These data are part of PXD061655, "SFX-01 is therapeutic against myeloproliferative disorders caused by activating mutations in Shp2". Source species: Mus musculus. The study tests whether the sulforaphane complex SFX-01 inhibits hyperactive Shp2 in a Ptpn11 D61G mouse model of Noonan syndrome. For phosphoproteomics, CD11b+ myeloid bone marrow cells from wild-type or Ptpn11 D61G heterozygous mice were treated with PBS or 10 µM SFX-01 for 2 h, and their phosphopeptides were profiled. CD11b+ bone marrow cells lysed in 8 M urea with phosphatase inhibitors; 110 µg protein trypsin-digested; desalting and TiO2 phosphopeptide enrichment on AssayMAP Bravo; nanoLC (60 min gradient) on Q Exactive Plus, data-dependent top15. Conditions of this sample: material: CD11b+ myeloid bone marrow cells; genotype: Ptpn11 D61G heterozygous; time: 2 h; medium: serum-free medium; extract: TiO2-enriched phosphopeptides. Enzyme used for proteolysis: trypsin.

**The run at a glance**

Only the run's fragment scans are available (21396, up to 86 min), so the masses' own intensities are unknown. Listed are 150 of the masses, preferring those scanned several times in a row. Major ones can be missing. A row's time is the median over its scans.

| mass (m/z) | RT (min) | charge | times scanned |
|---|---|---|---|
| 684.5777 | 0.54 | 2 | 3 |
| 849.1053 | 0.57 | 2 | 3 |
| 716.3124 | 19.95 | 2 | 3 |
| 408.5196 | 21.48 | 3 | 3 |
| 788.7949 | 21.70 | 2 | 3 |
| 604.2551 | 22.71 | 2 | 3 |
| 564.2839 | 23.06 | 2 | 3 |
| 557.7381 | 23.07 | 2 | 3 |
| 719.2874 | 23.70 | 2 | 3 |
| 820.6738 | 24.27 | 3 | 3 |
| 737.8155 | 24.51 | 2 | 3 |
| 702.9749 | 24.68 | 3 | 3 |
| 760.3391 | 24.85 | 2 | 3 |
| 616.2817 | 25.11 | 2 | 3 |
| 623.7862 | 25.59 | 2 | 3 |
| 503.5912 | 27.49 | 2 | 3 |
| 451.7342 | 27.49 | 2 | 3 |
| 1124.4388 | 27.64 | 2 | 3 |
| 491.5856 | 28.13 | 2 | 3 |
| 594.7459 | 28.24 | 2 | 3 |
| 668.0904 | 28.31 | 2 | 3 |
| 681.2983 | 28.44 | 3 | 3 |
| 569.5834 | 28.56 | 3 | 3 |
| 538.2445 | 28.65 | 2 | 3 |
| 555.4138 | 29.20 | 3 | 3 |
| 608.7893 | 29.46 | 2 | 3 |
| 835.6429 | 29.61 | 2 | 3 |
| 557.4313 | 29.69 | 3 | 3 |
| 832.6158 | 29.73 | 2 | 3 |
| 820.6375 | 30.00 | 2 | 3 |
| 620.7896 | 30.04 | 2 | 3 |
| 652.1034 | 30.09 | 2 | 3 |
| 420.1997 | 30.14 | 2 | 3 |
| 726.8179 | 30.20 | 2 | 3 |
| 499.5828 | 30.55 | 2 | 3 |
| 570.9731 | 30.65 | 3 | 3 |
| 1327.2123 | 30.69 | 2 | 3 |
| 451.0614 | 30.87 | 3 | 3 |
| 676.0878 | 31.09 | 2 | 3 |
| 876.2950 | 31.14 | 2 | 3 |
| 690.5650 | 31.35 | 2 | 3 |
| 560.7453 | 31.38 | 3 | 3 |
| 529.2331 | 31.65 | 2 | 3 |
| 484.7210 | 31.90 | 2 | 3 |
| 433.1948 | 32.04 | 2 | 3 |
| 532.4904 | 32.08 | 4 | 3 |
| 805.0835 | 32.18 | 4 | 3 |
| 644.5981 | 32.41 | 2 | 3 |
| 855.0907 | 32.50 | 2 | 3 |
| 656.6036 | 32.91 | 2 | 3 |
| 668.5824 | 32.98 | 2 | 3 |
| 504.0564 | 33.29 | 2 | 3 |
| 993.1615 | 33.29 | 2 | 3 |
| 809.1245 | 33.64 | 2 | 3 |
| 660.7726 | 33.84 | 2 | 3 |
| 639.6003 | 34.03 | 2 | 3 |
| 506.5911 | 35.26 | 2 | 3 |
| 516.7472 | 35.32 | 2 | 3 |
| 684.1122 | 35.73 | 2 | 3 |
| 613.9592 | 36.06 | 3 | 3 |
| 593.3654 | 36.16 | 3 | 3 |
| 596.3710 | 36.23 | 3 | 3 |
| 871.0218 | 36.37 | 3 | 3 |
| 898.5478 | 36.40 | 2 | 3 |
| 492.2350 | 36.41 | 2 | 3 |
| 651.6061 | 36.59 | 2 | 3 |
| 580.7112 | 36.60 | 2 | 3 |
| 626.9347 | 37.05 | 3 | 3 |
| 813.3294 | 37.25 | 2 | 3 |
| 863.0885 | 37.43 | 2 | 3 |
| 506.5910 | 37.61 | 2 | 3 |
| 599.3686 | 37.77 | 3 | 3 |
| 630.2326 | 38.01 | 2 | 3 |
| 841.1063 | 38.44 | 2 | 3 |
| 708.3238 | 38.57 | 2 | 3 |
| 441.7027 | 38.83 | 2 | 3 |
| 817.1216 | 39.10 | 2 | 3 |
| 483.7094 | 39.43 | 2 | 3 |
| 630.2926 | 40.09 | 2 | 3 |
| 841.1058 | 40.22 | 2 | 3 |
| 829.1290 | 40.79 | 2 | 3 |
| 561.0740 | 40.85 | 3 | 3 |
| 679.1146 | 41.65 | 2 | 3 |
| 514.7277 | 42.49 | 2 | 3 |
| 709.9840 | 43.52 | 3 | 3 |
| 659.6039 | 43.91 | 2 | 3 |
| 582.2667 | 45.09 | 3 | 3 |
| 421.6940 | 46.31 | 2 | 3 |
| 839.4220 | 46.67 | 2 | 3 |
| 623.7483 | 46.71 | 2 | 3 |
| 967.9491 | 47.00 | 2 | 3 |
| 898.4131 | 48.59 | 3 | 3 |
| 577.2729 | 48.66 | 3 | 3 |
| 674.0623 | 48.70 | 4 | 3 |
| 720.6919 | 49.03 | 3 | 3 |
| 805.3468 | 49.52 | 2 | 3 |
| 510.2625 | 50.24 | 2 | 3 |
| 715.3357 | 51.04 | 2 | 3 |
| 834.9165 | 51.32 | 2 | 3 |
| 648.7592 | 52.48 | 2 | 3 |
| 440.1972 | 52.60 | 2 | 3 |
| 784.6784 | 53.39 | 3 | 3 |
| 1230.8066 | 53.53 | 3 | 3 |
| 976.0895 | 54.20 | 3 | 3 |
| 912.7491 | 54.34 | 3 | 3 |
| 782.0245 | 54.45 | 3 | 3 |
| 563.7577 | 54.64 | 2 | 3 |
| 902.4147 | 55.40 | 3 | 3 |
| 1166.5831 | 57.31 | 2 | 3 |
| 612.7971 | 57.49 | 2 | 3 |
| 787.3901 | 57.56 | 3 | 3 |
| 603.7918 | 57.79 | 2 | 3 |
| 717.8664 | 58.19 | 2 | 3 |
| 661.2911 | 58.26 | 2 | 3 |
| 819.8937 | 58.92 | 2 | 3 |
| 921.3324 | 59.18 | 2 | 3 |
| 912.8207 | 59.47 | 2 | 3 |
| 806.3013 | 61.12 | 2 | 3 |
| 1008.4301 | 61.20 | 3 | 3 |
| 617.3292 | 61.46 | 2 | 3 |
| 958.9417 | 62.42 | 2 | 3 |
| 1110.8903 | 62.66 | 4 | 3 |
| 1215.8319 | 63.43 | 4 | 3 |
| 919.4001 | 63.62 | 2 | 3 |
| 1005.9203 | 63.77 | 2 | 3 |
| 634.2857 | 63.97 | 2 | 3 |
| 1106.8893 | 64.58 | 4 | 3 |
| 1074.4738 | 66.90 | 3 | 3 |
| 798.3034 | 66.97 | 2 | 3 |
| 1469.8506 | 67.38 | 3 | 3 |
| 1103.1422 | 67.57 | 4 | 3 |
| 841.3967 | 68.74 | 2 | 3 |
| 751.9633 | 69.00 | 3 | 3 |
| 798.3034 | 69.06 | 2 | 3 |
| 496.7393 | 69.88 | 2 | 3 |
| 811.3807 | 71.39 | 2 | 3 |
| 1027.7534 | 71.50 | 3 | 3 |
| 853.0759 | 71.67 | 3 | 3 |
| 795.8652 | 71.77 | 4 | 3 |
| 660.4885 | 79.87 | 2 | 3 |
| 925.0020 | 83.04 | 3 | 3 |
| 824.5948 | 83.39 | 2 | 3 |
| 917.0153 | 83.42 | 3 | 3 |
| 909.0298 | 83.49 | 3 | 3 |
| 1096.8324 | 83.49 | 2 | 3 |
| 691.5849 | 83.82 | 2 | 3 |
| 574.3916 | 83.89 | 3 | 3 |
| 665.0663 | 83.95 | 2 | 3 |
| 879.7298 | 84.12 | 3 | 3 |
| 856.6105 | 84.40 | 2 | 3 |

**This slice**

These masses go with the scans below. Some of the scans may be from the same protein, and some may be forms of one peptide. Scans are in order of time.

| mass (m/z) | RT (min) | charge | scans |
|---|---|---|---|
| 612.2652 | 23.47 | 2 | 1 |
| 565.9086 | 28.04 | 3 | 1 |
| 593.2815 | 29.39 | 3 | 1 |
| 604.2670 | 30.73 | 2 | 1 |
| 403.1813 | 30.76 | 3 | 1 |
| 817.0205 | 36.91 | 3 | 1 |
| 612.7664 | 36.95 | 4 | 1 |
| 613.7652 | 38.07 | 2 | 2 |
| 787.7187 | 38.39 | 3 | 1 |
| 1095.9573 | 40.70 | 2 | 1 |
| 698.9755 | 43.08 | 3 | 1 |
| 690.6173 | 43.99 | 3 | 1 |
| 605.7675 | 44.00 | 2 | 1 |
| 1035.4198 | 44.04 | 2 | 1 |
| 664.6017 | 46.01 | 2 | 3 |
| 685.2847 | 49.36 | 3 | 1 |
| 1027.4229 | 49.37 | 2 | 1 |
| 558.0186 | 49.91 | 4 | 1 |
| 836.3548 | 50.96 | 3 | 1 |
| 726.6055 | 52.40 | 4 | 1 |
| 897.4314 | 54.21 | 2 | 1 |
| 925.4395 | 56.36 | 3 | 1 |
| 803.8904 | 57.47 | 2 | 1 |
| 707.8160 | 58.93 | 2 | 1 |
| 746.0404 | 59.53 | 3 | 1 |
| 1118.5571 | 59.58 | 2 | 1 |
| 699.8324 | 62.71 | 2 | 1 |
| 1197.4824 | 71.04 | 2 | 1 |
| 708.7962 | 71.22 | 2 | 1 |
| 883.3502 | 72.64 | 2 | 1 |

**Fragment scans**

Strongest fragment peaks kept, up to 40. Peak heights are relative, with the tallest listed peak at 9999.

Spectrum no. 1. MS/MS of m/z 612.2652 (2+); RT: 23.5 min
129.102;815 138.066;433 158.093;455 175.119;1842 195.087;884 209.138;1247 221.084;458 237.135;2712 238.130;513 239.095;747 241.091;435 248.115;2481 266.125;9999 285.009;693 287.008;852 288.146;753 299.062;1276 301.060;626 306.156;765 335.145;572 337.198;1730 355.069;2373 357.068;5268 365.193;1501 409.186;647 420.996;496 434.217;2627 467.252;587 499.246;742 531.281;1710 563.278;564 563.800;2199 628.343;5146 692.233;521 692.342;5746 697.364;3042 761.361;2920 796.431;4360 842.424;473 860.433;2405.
Fragment assignments: 175.119 y(1) | 409.186 y(3) | 692.342 y(6) | 266.125 b(3) | 365.193 b(4) | 158.093 y(1)-17 | 628.343 y(6)-64 | 761.361 y(7)-98 | 860.433 y(8)-98 | 499.246 y(9)-98^2+ | 248.115 b(3)-18 | 434.217 b(5)-98 | 238.130 a(3) | 337.198 a(4) | 563.278 precursor-98^2+ | 195.087 int GH | 209.138 int HV-28 | 237.135 int HV
Sequences that fit:
1) AGHVS(ph)PSVM(ox)SR [0.99]

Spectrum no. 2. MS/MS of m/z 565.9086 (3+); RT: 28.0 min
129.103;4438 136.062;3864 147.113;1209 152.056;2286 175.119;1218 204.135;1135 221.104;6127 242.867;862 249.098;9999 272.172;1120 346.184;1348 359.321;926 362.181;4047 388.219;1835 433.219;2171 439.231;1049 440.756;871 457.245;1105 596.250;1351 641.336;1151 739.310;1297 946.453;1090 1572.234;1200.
Fragment assignments: 147.113 y(1) | 204.135 y(2) | 388.219 y(4) | 739.310 y(7) | 249.098 b(2) | 362.181 b(3) | 433.219 b(4) | 129.103 y(1)-18 | 457.245 y(5)-98 | 221.104 a(2)
Sequences that fit:
1) (pyro)-QHLASGGDHAPSS(ph)PSGK [0.85]
2) (pyro)-QHLASGGDHAPS(ph)SPSGK [0.15]
The doubt is over which residue is modified.

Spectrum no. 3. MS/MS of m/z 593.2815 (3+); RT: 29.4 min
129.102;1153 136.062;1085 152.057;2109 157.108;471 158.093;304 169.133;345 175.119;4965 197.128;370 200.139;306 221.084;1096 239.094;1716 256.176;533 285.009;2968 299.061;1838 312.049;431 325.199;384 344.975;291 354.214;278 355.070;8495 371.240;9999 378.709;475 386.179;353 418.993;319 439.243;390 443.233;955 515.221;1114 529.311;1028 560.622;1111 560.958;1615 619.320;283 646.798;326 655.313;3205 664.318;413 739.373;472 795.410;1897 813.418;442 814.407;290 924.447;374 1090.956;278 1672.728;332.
Fragment assignments: 175.119 y(1) | 371.240 y(3) | 378.709 y(6)^2+ | 443.233 y(7)^2+ | 256.176 b(2) | 646.798 b(10)^2+ | 157.108 y(1)-18 | 158.093 y(1)-17 | 354.214 y(3)-17 | 325.199 b(3)-98 | 439.243 b(4)-98 | 795.410 b(7)-98 | 924.447 b(8)-98 | 655.313 b(11)-98^2+ | 560.622 precursor-98^3+ | 169.133 int PV-28 | 197.128 int PV | 386.179 int NRD | 515.221 int DENR | 560.958 precursor-98^3+ M+1
Sequences that fit:
1) RVS(ph)NIQDENRDPVR [0.99]

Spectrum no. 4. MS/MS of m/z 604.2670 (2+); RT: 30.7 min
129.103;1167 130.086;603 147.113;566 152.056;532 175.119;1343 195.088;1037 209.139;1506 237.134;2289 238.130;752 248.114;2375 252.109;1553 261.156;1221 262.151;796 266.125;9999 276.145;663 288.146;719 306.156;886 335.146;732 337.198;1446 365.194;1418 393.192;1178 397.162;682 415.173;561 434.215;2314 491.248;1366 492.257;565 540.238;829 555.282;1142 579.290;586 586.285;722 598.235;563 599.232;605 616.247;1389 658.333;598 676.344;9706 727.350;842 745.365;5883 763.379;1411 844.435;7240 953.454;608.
Compared with scan 1, the neutral mass is about 16.00 Da lighter. Recurring here: scan 1's b(3), b(4) and y(1). Moved by the same mass: scan 1's y(3) to 393.192, y(6) to 676.344.
Fragment assignments: 175.119 y(1) | 262.151 y(2) | 393.192 y(3) | 492.257 y(4) | 579.290 y(5) | 676.344 y(6) | 540.238 y(9)^2+ | 266.125 b(3) | 365.194 b(4) | 658.333 y(6)-18 | 745.365 y(7)-98 | 844.435 y(8)-98 | 491.248 y(9)-98^2+ | 248.114 b(3)-18 | 434.215 b(5)-98 | 238.130 a(3) | 337.198 a(4) | 555.282 precursor-98^2+ | 195.088 int GH | 209.139 int HV-28 | 237.134 int HV
Sequences that fit:
1) AGHVS(ph)PSVMSR [0.99]

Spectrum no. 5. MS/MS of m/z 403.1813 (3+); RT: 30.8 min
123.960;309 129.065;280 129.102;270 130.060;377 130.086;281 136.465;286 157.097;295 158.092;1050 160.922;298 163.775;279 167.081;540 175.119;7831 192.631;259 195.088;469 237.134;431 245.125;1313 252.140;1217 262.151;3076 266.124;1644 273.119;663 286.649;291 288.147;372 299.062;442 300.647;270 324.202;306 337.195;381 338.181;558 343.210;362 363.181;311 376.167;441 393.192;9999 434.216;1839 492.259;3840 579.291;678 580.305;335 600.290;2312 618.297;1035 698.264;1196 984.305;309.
Same neutral mass as scan 4, at another charge and at about the same time. Recurring here: scan 4's b(3), y(1), y(2), y(3), y(4) and y(5).
Fragment assignments: 175.119 y(1) | 262.151 y(2) | 393.192 y(3) | 492.259 y(4) | 579.291 y(5) | 129.065 b(2) | 266.124 b(3) | 158.092 y(1)-17 | 245.125 y(2)-17 | 376.167 y(3)-17 | 434.216 b(5)-98 | 618.297 b(7)-98 | 698.264 b(7)-18 | 195.088 int GH | 237.134 int HV
Sequences that fit:
1) AGHVS(ph)PSVMSR [0.99]

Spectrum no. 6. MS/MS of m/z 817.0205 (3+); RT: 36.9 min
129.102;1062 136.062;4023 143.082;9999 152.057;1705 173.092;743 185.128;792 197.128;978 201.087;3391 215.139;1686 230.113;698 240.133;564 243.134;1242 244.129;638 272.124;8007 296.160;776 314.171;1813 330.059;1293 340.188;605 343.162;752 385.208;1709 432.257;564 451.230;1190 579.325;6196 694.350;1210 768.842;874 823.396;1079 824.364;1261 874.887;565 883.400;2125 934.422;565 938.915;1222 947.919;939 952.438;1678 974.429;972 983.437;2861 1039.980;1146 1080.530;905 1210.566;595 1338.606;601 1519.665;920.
Fragment assignments: 432.257 y(3) | 579.325 y(4) | 694.350 y(5) | 823.396 y(6) | 952.438 y(7) | 1080.530 y(8) | 1338.606 y(10) | 143.082 b(2) | 272.124 b(3) | 385.208 b(4) | 129.102 y(1)-18 | 934.422 y(7)-18 | 768.842 y(12)-98^2+ | 947.919 y(15)-98^2+ | 983.437 y(16)-98^2+ | 1039.980 y(17)-98^2+ | 244.129 a(3) | 173.092 int AE-28 | 185.128 int LA | 201.087 int AE | 215.139 int EL-28 | 230.113 int TQ | 243.134 int EL | 296.160 int AEL-18 | 314.171 int AEL
Sequences that fit:
1) AAELAETQS(ph)EEEKEEDFREK isolated at M+1 [0.95]

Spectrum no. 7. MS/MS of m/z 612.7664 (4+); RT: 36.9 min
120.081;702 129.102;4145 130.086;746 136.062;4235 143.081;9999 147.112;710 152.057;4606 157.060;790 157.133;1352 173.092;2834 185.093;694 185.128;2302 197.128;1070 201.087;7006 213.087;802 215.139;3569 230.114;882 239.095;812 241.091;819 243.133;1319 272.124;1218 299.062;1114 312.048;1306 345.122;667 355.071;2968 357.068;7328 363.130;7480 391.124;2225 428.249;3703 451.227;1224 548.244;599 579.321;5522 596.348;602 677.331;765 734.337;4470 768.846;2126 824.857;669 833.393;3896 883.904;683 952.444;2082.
Fragment assignments: 147.112 y(1) | 579.321 y(4) | 952.444 y(7) | 734.337 y(11)^2+ | 143.081 b(2) | 272.124 b(3) | 129.102 y(1)-18 | 130.086 y(1)-17 | 677.331 y(5)-17 | 768.846 y(12)-98^2+ | 548.244 int EDFR | 120.081 Imm-F
Sequences that fit:
1) AAELAETQS(ph)EEEKEEDFREK [0.85]

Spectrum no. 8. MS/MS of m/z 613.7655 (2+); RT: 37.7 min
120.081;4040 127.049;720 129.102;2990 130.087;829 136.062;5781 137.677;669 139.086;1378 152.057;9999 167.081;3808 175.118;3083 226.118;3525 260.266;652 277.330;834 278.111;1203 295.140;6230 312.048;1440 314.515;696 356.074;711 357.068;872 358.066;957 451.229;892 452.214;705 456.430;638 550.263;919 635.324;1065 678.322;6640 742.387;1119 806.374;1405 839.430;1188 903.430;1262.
Fragment assignments: 175.118 y(1) | 550.263 y(4) | 678.322 y(6) | 806.374 y(7) | 903.430 y(8) | 452.214 y(8)^2+ | 839.430 y(8)-64 | 139.086 b(2)-18 | 226.118 b(3)-98 | 451.229 b(5)-98 | 129.102 a(2)
Sequences that fit:
1) GVS(ph)PQGAIM(ox)DR [0.99]

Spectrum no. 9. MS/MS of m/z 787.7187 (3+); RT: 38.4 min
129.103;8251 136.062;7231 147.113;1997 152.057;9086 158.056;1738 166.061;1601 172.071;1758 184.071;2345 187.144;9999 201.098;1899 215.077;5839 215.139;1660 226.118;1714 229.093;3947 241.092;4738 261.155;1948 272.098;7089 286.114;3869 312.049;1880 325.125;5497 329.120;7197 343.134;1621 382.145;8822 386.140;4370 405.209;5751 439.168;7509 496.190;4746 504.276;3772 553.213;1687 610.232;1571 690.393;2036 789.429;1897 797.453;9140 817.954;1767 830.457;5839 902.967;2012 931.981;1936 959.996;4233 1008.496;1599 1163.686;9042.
Fragment assignments: -
Sequences that fit: none found

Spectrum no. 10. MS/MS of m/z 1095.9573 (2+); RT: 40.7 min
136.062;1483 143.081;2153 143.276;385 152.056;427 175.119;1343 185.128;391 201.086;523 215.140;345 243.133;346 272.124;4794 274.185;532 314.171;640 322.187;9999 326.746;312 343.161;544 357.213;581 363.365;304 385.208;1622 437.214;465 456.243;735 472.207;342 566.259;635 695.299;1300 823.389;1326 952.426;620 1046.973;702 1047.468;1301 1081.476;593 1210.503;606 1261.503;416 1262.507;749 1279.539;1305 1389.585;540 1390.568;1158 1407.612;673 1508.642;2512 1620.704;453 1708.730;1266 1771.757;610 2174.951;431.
Compared with scan 7, this peptide measures about 257.14 Da lighter. Shared peaks include scan 7's b(2) and b(3). Shifted by that mass: scan 7's y(4) to 322.187 (y(2) here), y(7) to 695.299 (y(5) here).
Fragment assignments: 175.119 y(1) | 322.187 y(2) | 437.214 y(3) | 566.259 y(4) | 695.299 y(5) | 823.389 y(6) | 952.426 y(7) | 1081.476 y(8) | 143.081 b(2) | 272.124 b(3) | 385.208 b(4) | 456.243 b(5) | 1279.539 y(10)-98 | 1407.612 y(11)-98 | 1508.642 y(12)-98 | 1708.730 y(14)-98 | 1771.757 b(16)-98 | 357.213 a(4) | 1046.973 precursor-98^2+ | 185.128 int LA | 201.086 int AE | 215.140 int EL-28 | 243.133 int EL | 314.171 int AEL | 1047.468 precursor-98^2+ M+1
Sequences that fit:
1) AAELAETQS(ph)EEEKEEDFR [0.98]

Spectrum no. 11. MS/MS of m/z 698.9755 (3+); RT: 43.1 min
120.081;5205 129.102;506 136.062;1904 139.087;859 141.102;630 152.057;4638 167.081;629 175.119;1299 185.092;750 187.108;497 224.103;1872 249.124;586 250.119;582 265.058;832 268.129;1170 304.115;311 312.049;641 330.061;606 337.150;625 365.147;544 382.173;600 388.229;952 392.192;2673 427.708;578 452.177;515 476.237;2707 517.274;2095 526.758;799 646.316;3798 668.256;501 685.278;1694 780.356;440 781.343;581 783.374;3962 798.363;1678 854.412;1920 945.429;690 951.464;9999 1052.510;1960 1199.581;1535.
Fragment assignments: 175.119 y(1) | 388.229 y(3) | 517.274 y(4) | 646.316 y(5) | 783.374 y(6) | 392.192 y(6)^2+ | 854.412 y(7) | 427.708 y(7)^2+ | 951.464 y(8) | 476.237 y(8)^2+ | 1052.510 y(9) | 526.758 y(9)^2+ | 1199.581 y(10) | 265.058 b(2) | 167.081 b(2)-98 | 268.129 b(3)-98 | 382.173 b(4)-98 | 685.278 b(7)-98 | 798.363 b(8)-98 | 945.429 b(9)-98 | 249.124 int FT | 304.115 int SSE | 120.081 Imm-F
Sequences that fit:
1) S(ph)PTNSSEIFTPAHEENVR [0.80]
2) SPTNSS(ph)EIFTPAHEENVR [0.10]
3) SPTNS(ph)SEIFTPAHEENVR [0.05]
The doubt is over which residue is modified.

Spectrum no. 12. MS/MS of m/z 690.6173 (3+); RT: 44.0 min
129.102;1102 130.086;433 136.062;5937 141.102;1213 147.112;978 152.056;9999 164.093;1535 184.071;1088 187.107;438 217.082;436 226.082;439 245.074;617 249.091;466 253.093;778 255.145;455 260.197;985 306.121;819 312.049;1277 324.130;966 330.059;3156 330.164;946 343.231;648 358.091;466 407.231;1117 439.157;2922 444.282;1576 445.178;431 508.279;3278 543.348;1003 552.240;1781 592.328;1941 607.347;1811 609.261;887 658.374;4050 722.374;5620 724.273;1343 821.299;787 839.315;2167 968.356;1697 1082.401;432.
Fragment assignments: 147.112 y(1) | 260.197 y(2) | 407.231 y(3) | 508.279 y(4) | 607.347 y(5) | 722.374 y(6) | 324.130 b(3) | 439.157 b(4) | 552.240 b(5) | 609.261 b(6) | 839.315 b(8) | 968.356 b(9) | 1082.401 b(10) | 129.102 y(1)-18 | 130.086 y(1)-17 | 343.231 y(3)-64 | 444.282 y(4)-64 | 543.348 y(5)-64 | 658.374 y(6)-64 | 306.121 b(3)-18 | 821.299 b(8)-18
Sequences that fit:
1) ADHDLGDDENS(ph)VDVTM(ox)LK [0.99]

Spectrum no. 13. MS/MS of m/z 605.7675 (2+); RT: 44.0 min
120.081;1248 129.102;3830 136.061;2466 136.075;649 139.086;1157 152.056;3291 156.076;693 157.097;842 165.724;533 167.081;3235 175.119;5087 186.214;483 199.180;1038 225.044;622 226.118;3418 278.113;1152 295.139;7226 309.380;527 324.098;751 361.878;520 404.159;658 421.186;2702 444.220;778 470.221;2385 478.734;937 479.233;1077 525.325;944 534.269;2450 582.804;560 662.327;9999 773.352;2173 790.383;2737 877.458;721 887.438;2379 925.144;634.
Against scan 8, the neutral mass is about 16.00 Da lighter. The peaks in common include scan 8's y(1). Shifted by that mass, divided by the ion's charge: scan 8's y(4) to 534.269, y(6) to 662.327, y(7) to 790.383, y(8) to 887.438, y(8)^2+ to 444.220.
Fragment assignments: 175.119 y(1) | 421.186 y(3) | 534.269 y(4) | 662.327 y(6) | 790.383 y(7) | 887.438 y(8) | 444.220 y(8)^2+ | 157.097 b(2) | 324.098 b(3) | 404.159 y(3)-17 | 773.352 y(7)-17 | 478.734 y(9)-98^2+ | 139.086 b(2)-18 | 226.118 b(3)-98 | 129.102 a(2) | 479.233 y(9)-98^2+ M+1
Sequences that fit:
1) GVS(ph)PQGAIMDR [0.99]

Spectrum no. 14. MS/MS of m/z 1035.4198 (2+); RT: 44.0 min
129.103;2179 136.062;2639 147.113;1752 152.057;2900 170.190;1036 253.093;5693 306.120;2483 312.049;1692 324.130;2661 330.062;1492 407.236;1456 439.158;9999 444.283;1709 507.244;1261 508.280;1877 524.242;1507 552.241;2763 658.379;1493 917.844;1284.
The same neutral mass as scan 12, in a different charge state and at about the same time. The peaks in common include scan 12's b(3), b(4), b(5), y(1), y(3) and y(4).
Fragment assignments: 147.113 y(1) | 407.236 y(3) | 508.280 y(4) | 324.130 b(3) | 439.158 b(4) | 552.241 b(5) | 129.103 y(1)-18 | 444.283 y(4)-64 | 658.379 y(6)-64 | 306.120 b(3)-18 | 524.242 a(5) | 253.093 int DH
Sequences that fit:
1) ADHDLGDDENS(ph)VDVTM(ox)LK [0.85]

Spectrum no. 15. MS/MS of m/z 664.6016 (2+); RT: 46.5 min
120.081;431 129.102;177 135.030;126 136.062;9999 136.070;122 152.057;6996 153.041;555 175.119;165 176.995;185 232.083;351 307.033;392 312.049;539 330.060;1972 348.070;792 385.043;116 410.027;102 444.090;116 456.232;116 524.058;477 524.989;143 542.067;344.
Fragment assignments: -
Sequences that fit: unassigned

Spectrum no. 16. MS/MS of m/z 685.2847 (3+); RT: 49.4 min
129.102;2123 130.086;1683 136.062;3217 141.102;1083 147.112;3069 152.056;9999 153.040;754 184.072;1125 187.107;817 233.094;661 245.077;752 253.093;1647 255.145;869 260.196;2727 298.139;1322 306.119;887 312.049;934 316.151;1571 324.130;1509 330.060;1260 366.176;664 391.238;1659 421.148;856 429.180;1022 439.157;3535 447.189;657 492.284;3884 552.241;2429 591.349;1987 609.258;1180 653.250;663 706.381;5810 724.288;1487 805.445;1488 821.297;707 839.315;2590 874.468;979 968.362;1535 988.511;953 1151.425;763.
Relative to scan 14, the neutral mass is about 15.99 Da lighter. Recurring here: that scan's b(3), b(4), b(5) and y(1). Moved by the same mass: scan 14's y(3) to 391.238, y(4) to 492.284.
Fragment assignments: 147.112 y(1) | 260.196 y(2) | 391.238 y(3) | 492.284 y(4) | 591.349 y(5) | 706.381 y(6) | 805.445 y(7) | 324.130 b(3) | 439.157 b(4) | 552.241 b(5) | 609.258 b(6) | 724.288 b(7) | 839.315 b(8) | 968.362 b(9) | 129.102 y(1)-18 | 130.086 y(1)-17 | 874.468 y(8)-98 | 988.511 y(9)-98 | 306.119 b(3)-18 | 421.148 b(4)-18 | 821.297 b(8)-18 | 1151.425 b(11)-98 | 233.094 int TM | 245.077 int DE | 253.093 int DH | 298.139 int DVT-18 | 316.151 int DVT | 366.176 int HDL | 447.189 int DVTM
Sequences that fit:
1) ADHDLGDDENS(ph)VDVTMLK [0.99]

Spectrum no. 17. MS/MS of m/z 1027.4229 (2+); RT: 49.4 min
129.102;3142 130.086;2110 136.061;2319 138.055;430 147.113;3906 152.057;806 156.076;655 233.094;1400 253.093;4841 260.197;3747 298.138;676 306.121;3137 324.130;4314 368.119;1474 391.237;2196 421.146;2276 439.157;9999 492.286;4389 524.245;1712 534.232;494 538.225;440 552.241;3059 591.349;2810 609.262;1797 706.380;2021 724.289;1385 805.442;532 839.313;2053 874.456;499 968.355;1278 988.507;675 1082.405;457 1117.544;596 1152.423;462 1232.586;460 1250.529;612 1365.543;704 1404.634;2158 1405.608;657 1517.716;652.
Same neutral mass as scan 16, in a different charge state and at about the same time. Shared peaks include scan 16's b(9), y(1), y(2), y(3), y(4), y(5), y(6) and y(7).
Fragment assignments: 147.113 y(1) | 260.197 y(2) | 391.237 y(3) | 492.286 y(4) | 591.349 y(5) | 706.380 y(6) | 805.442 y(7) | 324.130 b(3) | 439.157 b(4) | 552.241 b(5) | 609.262 b(6) | 724.289 b(7) | 839.313 b(8) | 968.355 b(9) | 1082.405 b(10) | 129.102 y(1)-18 | 130.086 y(1)-17 | 988.507 y(9)-98 | 1117.544 y(10)-98 | 1232.586 y(11)-98 | 1404.634 y(13)-98 | 1517.716 y(14)-98 | 306.121 b(3)-18 | 421.146 b(4)-18 | 534.232 b(5)-18 | 524.245 a(5) | 233.094 int TM | 253.093 int DH | 368.119 int DHD
Sequences that fit:
1) ADHDLGDDENS(ph)VDVTMLK [0.99]

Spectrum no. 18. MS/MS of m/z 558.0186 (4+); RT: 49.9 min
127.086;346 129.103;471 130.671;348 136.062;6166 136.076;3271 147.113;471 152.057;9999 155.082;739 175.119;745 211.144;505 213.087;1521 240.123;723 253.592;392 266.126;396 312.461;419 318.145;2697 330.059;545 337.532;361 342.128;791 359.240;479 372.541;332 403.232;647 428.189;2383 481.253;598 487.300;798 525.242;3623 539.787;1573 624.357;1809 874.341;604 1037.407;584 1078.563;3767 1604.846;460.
Fragment assignments: 175.119 y(1) | 359.240 y(3) | 487.300 y(4) | 624.357 y(5) | 1078.563 y(9) | 539.787 y(9)^2+ | 874.341 b(8) | 1037.407 b(9) | 428.189 b(4)-98 | 525.242 b(5)-98 | 127.086 int PG-28 | 155.082 int PG | 211.144 int IP | 213.087 int PD | 266.126 int HQ | 318.145 int PGY | 342.128 int PDE | 136.076 Imm-Y
Sequences that fit:
1) DRSS(ph)PPPGYIPDELHQIAR isolated at M+1 [0.80]
2) DRS(ph)SPPPGYIPDELHQIAR isolated at M+1 [0.15]
The doubt is over which residue is modified.

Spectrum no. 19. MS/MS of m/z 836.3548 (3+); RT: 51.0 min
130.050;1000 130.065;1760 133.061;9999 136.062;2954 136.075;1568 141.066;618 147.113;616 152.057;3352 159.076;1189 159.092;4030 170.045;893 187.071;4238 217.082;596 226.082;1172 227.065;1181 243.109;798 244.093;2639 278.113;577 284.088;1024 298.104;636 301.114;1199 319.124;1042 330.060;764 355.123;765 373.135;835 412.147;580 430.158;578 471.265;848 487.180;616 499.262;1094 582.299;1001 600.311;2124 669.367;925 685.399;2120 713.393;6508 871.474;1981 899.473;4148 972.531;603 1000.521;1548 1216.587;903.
Fragment assignments: 133.061 y(1) | 319.124 y(3) | 499.262 b(4) | 600.311 b(5) | 713.393 b(6) | 899.473 b(7) | 1000.521 b(8) | 1216.587 b(10) | 244.093 y(2)-18 | 301.114 y(3)-18 | 430.158 y(4)-18 | 487.180 y(5)-18 | 582.299 b(5)-18 | 471.265 a(4) | 685.399 a(6) | 871.474 a(7) | 972.531 a(8) | 159.076 int EG-28 | 187.071 int EG | 217.082 int SE | 243.109 int NQ | 373.135 int EGDA | 159.092 Imm-W
Sequences that fit:
1) RDNLTLWTSENQGDEGDAGEGEN [0.90]

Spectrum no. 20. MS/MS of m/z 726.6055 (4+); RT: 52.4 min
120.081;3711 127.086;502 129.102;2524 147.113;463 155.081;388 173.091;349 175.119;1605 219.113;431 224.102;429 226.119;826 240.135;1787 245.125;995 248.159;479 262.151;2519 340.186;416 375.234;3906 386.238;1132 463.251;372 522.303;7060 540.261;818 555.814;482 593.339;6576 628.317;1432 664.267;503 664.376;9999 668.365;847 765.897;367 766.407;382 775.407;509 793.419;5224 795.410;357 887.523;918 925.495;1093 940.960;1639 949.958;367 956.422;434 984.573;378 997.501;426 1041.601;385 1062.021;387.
Fragment assignments: 175.119 y(1) | 262.151 y(2) | 375.234 y(3) | 522.303 y(4) | 593.339 y(5) | 664.376 y(6) | 793.419 y(7) | 386.238 b(3) | 925.495 b(8) | 463.251 b(8)^2+ | 765.897 b(14)^2+ | 245.125 y(2)-17 | 775.407 y(7)-18 | 240.135 b(2)-18 | 949.958 b(18)-98^2+ | 127.086 int GP-28 | 155.081 int GP | 219.113 int AF | 340.186 int PEL | 540.261 int PELAE | 120.081 Imm-F
Sequences that fit:
1) KEKPELAEPSHLNGPS(ph)SDLEAAFLSR isolated at M+1 [0.40]
2) KEKPELAEPSHLNGPSS(ph)DLEAAFLSR isolated at M+1 [0.40]
3) KEKPELAEPS(ph)HLNGPSSDLEAAFLSR isolated at M+1 [0.05]
The doubt is over which residue is modified.

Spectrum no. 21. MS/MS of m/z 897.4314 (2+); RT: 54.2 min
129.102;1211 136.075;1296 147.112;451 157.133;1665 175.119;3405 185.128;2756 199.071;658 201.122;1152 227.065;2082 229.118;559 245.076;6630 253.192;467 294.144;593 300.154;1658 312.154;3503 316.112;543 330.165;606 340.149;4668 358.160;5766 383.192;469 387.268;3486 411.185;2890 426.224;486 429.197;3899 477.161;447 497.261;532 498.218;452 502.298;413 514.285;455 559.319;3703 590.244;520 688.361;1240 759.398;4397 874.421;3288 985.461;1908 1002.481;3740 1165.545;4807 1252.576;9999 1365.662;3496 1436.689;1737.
Fragment assignments: 175.119 y(1) | 387.268 y(3) | 502.298 y(4) | 559.319 y(5) | 688.361 y(6) | 759.398 y(7) | 874.421 y(8) | 1002.481 y(9) | 1165.545 y(10) | 1252.576 y(11) | 1365.662 y(12) | 1436.689 y(13) | 245.076 b(2) | 358.160 b(3) | 429.197 b(4) | 985.461 y(9)-17 | 227.065 b(2)-18 | 340.149 b(3)-18 | 411.185 b(4)-18 | 330.165 a(3) | 157.133 int IA-28 | 185.128 int IA | 201.122 int LS | 229.118 int DI | 300.154 int DIA | 316.112 int DAE | 136.075 Imm-Y
Sequences that fit:
1) EDIALSYQDAEGDLVR [0.99]

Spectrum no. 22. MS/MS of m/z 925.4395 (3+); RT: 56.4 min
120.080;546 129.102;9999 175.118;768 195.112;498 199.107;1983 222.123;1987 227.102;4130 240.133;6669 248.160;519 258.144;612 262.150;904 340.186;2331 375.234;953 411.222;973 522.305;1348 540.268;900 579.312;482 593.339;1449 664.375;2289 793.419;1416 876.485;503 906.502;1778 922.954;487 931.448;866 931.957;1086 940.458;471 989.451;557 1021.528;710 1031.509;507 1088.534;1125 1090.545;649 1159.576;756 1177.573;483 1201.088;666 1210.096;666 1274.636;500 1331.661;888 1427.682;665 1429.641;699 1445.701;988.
Fragment assignments: 175.118 y(1) | 262.150 y(2) | 375.234 y(3) | 522.305 y(4) | 593.339 y(5) | 664.375 y(6) | 793.419 y(7) | 906.502 y(8) | 1021.528 y(9) | 1429.641 y(13) | 989.451 y(18)^2+ | 258.144 b(2) | 1090.545 y(10)-98 | 1177.573 y(11)-98 | 1274.636 y(12)-98 | 1331.661 y(13)-98 | 1445.701 y(14)-98 | 940.458 y(18)-98^2+ | 1210.096 y(23)-98^2+ | 240.133 b(2)-18 | 579.312 b(5)-18 | 199.107 int PE-28 | 227.102 int PE | 340.186 int PEL | 411.222 int PELA | 540.268 int PELAE | 120.080 Imm-F
Sequences that fit:
1) EKPELAEPSHLNGPSS(ph)DLEAAFLSR [0.75]
2) EKPELAEPSHLNGPS(ph)SDLEAAFLSR [0.20]
The doubt is over which residue is modified.

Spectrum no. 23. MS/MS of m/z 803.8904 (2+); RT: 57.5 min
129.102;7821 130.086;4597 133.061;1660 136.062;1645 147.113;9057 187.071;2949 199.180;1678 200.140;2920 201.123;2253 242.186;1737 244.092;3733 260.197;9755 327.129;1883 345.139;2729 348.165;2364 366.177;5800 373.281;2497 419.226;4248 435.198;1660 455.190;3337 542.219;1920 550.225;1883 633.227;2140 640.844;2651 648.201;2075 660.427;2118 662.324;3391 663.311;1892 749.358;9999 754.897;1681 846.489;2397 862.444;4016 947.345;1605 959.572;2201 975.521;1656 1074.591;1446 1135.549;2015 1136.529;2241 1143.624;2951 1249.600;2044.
Fragment assignments: 147.113 y(1) | 260.197 y(2) | 373.281 y(3) | 660.427 y(6) | 846.489 y(8) | 959.572 y(9) | 1074.591 y(10) | 366.177 b(3) | 648.201 b(5) | 947.345 b(8) | 129.102 y(1)-18 | 130.086 y(1)-17 | 242.186 y(2)-18 | 1143.624 y(11)-98 | 640.844 y(12)-98^2+ | 348.165 b(3)-18 | 435.198 b(4)-98 | 550.225 b(5)-98 | 663.311 b(6)-98 | 1136.529 b(11)-98 | 1249.600 b(12)-98 | 201.123 a(2) | 754.897 precursor-98^2+ | 187.071 int GE
Sequences that fit:
1) DLHS(ph)DLGESSLILK [0.99]

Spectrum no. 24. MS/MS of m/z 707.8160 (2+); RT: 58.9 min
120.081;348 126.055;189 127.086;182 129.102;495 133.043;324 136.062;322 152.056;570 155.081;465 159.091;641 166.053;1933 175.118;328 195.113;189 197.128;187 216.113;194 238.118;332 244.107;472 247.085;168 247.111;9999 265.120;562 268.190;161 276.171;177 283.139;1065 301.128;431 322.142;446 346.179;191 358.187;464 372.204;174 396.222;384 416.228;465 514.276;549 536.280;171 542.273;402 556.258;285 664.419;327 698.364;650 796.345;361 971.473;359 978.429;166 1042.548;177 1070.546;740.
Fragment assignments: 247.111 y(2) | 346.179 y(3) | 276.171 b(2) | 796.345 b(7) | 416.228 b(4)-98 | 698.364 b(7)-98 | 971.473 b(9)-98 | 1070.546 b(10)-98 | 127.086 int PG-28 | 155.081 int PG | 197.128 int VP | 283.139 int PGQ | 396.222 int PGQL | 556.258 int PGQLC(cam) | 120.081 Imm-F | 133.043 Imm-C(cam)
Sequences that fit:
1) KFS(ph)APGQLC(cam)VPM [0.90]

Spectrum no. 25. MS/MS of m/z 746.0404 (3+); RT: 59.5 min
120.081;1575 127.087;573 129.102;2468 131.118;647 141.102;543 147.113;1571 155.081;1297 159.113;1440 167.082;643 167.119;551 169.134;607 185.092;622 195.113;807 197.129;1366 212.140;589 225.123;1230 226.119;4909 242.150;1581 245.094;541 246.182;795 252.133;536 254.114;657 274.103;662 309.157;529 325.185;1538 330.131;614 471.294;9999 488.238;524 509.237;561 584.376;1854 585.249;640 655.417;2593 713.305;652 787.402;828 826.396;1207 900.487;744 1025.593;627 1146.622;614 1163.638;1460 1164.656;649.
Fragment assignments: 147.113 y(1) | 246.182 y(2) | 471.294 y(4) | 584.376 y(5) | 655.417 y(6) | 1025.593 y(10) | 242.150 b(2) | 129.102 y(1)-18 | 225.123 b(2)-17 | 713.305 b(7)-18 | 826.396 b(8)-18 | 167.082 int PS-18 | 185.092 int PS | 226.119 int PQ | 274.103 int DTG | 325.185 int PQV
Sequences that fit:
1) IQDTGDTILSS(ph)PSSVALPQVK [0.60]
2) IQDTGDTILS(ph)SPSSVALPQVK [0.20]
The doubt is over which residue is modified.

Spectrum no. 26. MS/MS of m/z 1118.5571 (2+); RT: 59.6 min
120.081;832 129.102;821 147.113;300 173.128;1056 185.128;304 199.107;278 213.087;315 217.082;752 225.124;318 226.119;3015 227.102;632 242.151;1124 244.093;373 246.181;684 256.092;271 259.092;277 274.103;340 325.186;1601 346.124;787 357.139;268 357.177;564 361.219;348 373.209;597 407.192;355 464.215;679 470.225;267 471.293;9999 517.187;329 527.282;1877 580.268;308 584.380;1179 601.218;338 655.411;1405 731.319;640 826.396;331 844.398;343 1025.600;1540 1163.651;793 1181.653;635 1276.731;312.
Fragment assignments: 147.113 y(1) | 246.181 y(2) | 471.293 y(4) | 584.380 y(5) | 655.411 y(6) | 1025.600 y(10) | 242.151 b(2) | 357.177 b(3) | 731.319 b(7) | 844.398 b(8) | 129.102 y(1)-18 | 1181.653 y(12)-98 | 225.124 b(2)-17 | 826.396 b(8)-18 | 185.128 int AL | 217.082 int DT | 226.119 int PQ | 244.093 int QD | 256.092 int DTG-18 | 274.103 int DTG | 325.186 int PQV
Sequences that fit:
1) IQDTGDTILSS(ph)PSSVALPQVK [0.75]
2) IQDTGDTILS(ph)SPSSVALPQVK [0.25]
The doubt is over which residue is modified.

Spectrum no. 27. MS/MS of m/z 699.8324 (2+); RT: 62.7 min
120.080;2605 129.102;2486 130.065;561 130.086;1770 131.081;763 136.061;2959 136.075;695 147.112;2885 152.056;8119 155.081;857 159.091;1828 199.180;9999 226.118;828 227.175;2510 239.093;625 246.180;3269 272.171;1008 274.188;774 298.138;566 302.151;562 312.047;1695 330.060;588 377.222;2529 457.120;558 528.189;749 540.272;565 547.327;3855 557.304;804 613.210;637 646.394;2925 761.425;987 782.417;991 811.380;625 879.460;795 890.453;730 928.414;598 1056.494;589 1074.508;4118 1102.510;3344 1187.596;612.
Fragment assignments: 147.112 y(1) | 246.180 y(2) | 377.222 y(3) | 547.327 y(5) | 646.394 y(6) | 761.425 y(7) | 890.453 y(8) | 227.175 b(2) | 129.102 y(1)-18 | 130.086 y(1)-17 | 1074.508 y(10)-98 | 1187.596 y(11)-98 | 540.272 b(5)-98 | 811.380 b(8)-98 | 199.180 a(2) | 302.151 int GLM
Sequences that fit:
1) LLS(ph)DEDVGLMVK [0.99]

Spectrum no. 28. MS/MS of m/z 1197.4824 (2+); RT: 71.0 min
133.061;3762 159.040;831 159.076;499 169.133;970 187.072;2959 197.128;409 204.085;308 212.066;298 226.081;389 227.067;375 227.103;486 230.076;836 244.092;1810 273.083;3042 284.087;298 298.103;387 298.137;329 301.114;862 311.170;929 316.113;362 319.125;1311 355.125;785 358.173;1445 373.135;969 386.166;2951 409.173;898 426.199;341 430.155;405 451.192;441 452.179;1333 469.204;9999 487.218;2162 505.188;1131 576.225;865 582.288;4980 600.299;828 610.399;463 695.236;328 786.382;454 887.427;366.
Relative to scan 19, the neutral mass is about 113.09 Da lighter. Recurring here: that scan's y(1) and y(3). Moved by the same mass: scan 19's b(4) to 386.166 (b(3) here), b(5) to 487.218 (b(4) here), b(6) to 600.299 (b(5) here), b(7) to 786.382 (b(6) here), b(8) to 887.427 (b(7) here).
Fragment assignments: 133.061 y(1) | 319.125 y(3) | 505.188 y(5) | 576.225 y(6) | 159.040 b(1) | 273.083 b(2) | 386.166 b(3) | 487.218 b(4) | 600.299 b(5) | 786.382 b(6) | 887.427 b(7) | 244.092 y(2)-18 | 301.114 y(3)-18 | 430.155 y(4)-18 | 469.204 b(4)-18 | 582.288 b(5)-18 | 358.173 a(3) | 159.076 int EG-28 | 187.072 int EG | 298.103 int EGE-18 | 316.113 int EGE | 373.135 int EGDA
Sequences that fit:
1) (carb)-DNLTLWTSENQGDEGDAGEGEN [0.90]

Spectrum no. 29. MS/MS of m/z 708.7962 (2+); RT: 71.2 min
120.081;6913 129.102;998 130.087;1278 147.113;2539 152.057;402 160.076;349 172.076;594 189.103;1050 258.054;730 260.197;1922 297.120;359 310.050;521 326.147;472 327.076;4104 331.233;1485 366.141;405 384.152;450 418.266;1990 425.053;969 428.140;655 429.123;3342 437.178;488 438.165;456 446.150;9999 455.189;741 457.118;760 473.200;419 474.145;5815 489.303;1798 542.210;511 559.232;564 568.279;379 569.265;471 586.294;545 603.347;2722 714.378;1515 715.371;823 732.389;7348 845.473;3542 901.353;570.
Fragment assignments: 147.113 y(1) | 260.197 y(2) | 845.473 y(7) | 425.053 b(2) | 129.102 y(1)-18 | 130.087 y(1)-17 | 327.076 b(2)-98 | 474.145 b(3)-98 | 120.081 Imm-F
Sequences that fit:
1) Y(ph)T(ph)FEVTQQLK [0.60]

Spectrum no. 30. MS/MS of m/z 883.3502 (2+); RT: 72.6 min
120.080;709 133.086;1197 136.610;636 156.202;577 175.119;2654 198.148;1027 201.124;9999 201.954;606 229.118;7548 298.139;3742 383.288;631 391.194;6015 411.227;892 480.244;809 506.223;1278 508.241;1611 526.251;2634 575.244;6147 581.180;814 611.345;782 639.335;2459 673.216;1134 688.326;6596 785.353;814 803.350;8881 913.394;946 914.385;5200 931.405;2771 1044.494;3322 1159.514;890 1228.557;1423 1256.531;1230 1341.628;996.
Fragment assignments: 175.119 y(1) | 391.194 y(3) | 506.223 y(4) | 673.216 y(5) | 229.118 b(2) | 575.244 y(5)-98 | 688.326 y(6)-98 | 803.350 y(7)-98 | 931.405 y(8)-98 | 1044.494 y(9)-98 | 1159.514 y(10)-98 | 411.227 b(4)-98 | 526.251 b(5)-98 | 639.335 b(6)-98 | 201.124 a(2)
Sequences that fit:
1) DLLS(ph)DLQDIS(ph)DSER [0.98]

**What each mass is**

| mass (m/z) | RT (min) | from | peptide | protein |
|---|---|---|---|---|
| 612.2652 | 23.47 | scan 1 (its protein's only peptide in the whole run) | AGHVS(ph)PSVM(ox)SR | Pirb (rests on one peptide) |
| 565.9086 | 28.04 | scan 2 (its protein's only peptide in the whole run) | (pyro)-QHLASGGDHAPSS(ph)PSGK (site uncertain) | Mus81 (rests on one peptide) |
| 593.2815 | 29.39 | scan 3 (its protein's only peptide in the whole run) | RVS(ph)NIQDENRDPVR | Incenp (rests on one peptide) |
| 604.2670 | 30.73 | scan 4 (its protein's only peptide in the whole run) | AGHVS(ph)PSVMSR | Pirb (rests on one peptide) |
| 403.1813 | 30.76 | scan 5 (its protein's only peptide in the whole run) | AGHVS(ph)PSVMSR | Pirb (rests on one peptide) |
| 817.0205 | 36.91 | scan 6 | AAELAETQS(ph)EEEKEEDFREK isolated at M+1 | Wdhd1 |
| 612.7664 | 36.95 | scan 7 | AAELAETQS(ph)EEEKEEDFREK | Wdhd1 |
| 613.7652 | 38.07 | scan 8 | GVS(ph)PQGAIM(ox)DR | Ncf4 |
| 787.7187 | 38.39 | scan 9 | unknown | - |
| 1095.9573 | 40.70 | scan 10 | AAELAETQS(ph)EEEKEEDFR | Wdhd1 |
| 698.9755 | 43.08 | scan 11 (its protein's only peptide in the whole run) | S(ph)PTNSSEIFTPAHEENVR (site uncertain) | Mcrip1 (rests on one peptide) |
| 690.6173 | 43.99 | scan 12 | ADHDLGDDENS(ph)VDVTM(ox)LK | Wdhd1 |
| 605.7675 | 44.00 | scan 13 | GVS(ph)PQGAIMDR | Ncf4 |
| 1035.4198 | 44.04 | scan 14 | ADHDLGDDENS(ph)VDVTM(ox)LK | Wdhd1 |
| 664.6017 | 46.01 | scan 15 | unknown | - |
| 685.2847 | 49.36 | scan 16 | ADHDLGDDENS(ph)VDVTMLK | Wdhd1 |
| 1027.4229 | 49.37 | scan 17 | ADHDLGDDENS(ph)VDVTMLK | Wdhd1 |
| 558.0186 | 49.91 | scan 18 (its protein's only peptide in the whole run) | DRSS(ph)PPPGYIPDELHQIAR isolated at M+1 (site uncertain) | Map3k2 (rests on one peptide) |
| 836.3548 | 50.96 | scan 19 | RDNLTLWTSENQGDEGDAGEGEN | Ywhab |
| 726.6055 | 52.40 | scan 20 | KEKPELAEPSHLNGPS(ph)SDLEAAFLSR isolated at M+1 (site uncertain) | Wnk1 |
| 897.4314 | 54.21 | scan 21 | EDIALSYQDAEGDLVR | Ncf4 |
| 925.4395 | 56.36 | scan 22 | EKPELAEPSHLNGPSS(ph)DLEAAFLSR (site uncertain) | Wnk1 |
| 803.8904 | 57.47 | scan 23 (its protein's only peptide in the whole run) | DLHS(ph)DLGESSLILK | Acvrl1 (rests on one peptide) |
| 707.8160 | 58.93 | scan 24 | KFS(ph)APGQLC(cam)VPM | Wnk1 |
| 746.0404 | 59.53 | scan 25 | IQDTGDTILSS(ph)PSSVALPQVK (uncertain) | Nr3c1, if the peptide is right |
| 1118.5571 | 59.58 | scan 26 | IQDTGDTILSS(ph)PSSVALPQVK (site uncertain) | Nr3c1 |
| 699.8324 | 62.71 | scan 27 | LLS(ph)DEDVGLMVK | Ncf4 |
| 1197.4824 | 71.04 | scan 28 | (carb)-DNLTLWTSENQGDEGDAGEGEN | Ywhab |
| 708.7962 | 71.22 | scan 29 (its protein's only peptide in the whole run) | Y(ph)T(ph)FEVTQQLK (uncertain) | Cul3, if the peptide is right (rests on one peptide) |
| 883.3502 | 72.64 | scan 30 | DLLS(ph)DLQDIS(ph)DSER | Cdk11b |

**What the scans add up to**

- Scans 6, 7, 10, 12, 14, 16 and 17: 3 peptides of WD repeat and HMG-box DNA-binding protein 1 (Wdhd1, P59328). These scans cover residues 367-384 and 813-832 of its 1117 residues.
- Scans 8, 13, 21 and 27: 3 peptides of Neutrophil cytosol factor 4 (Ncf4, P97369). These scans cover residues 159-169 and 281-308 of its 339 residues.
- Scans 19 and 28: 2 peptides of 14-3-3 protein beta/alpha (Ywhab, Q9CQV8). These scans cover residues 224-246 of its 246 residues.
- Scans 20, 22 and 24: 3 peptides of Serine/threonine-protein kinase WNK1 (Wnk1, P83741). These scans cover residues 1991-2016 and 2279-2290 of its 2377 residues.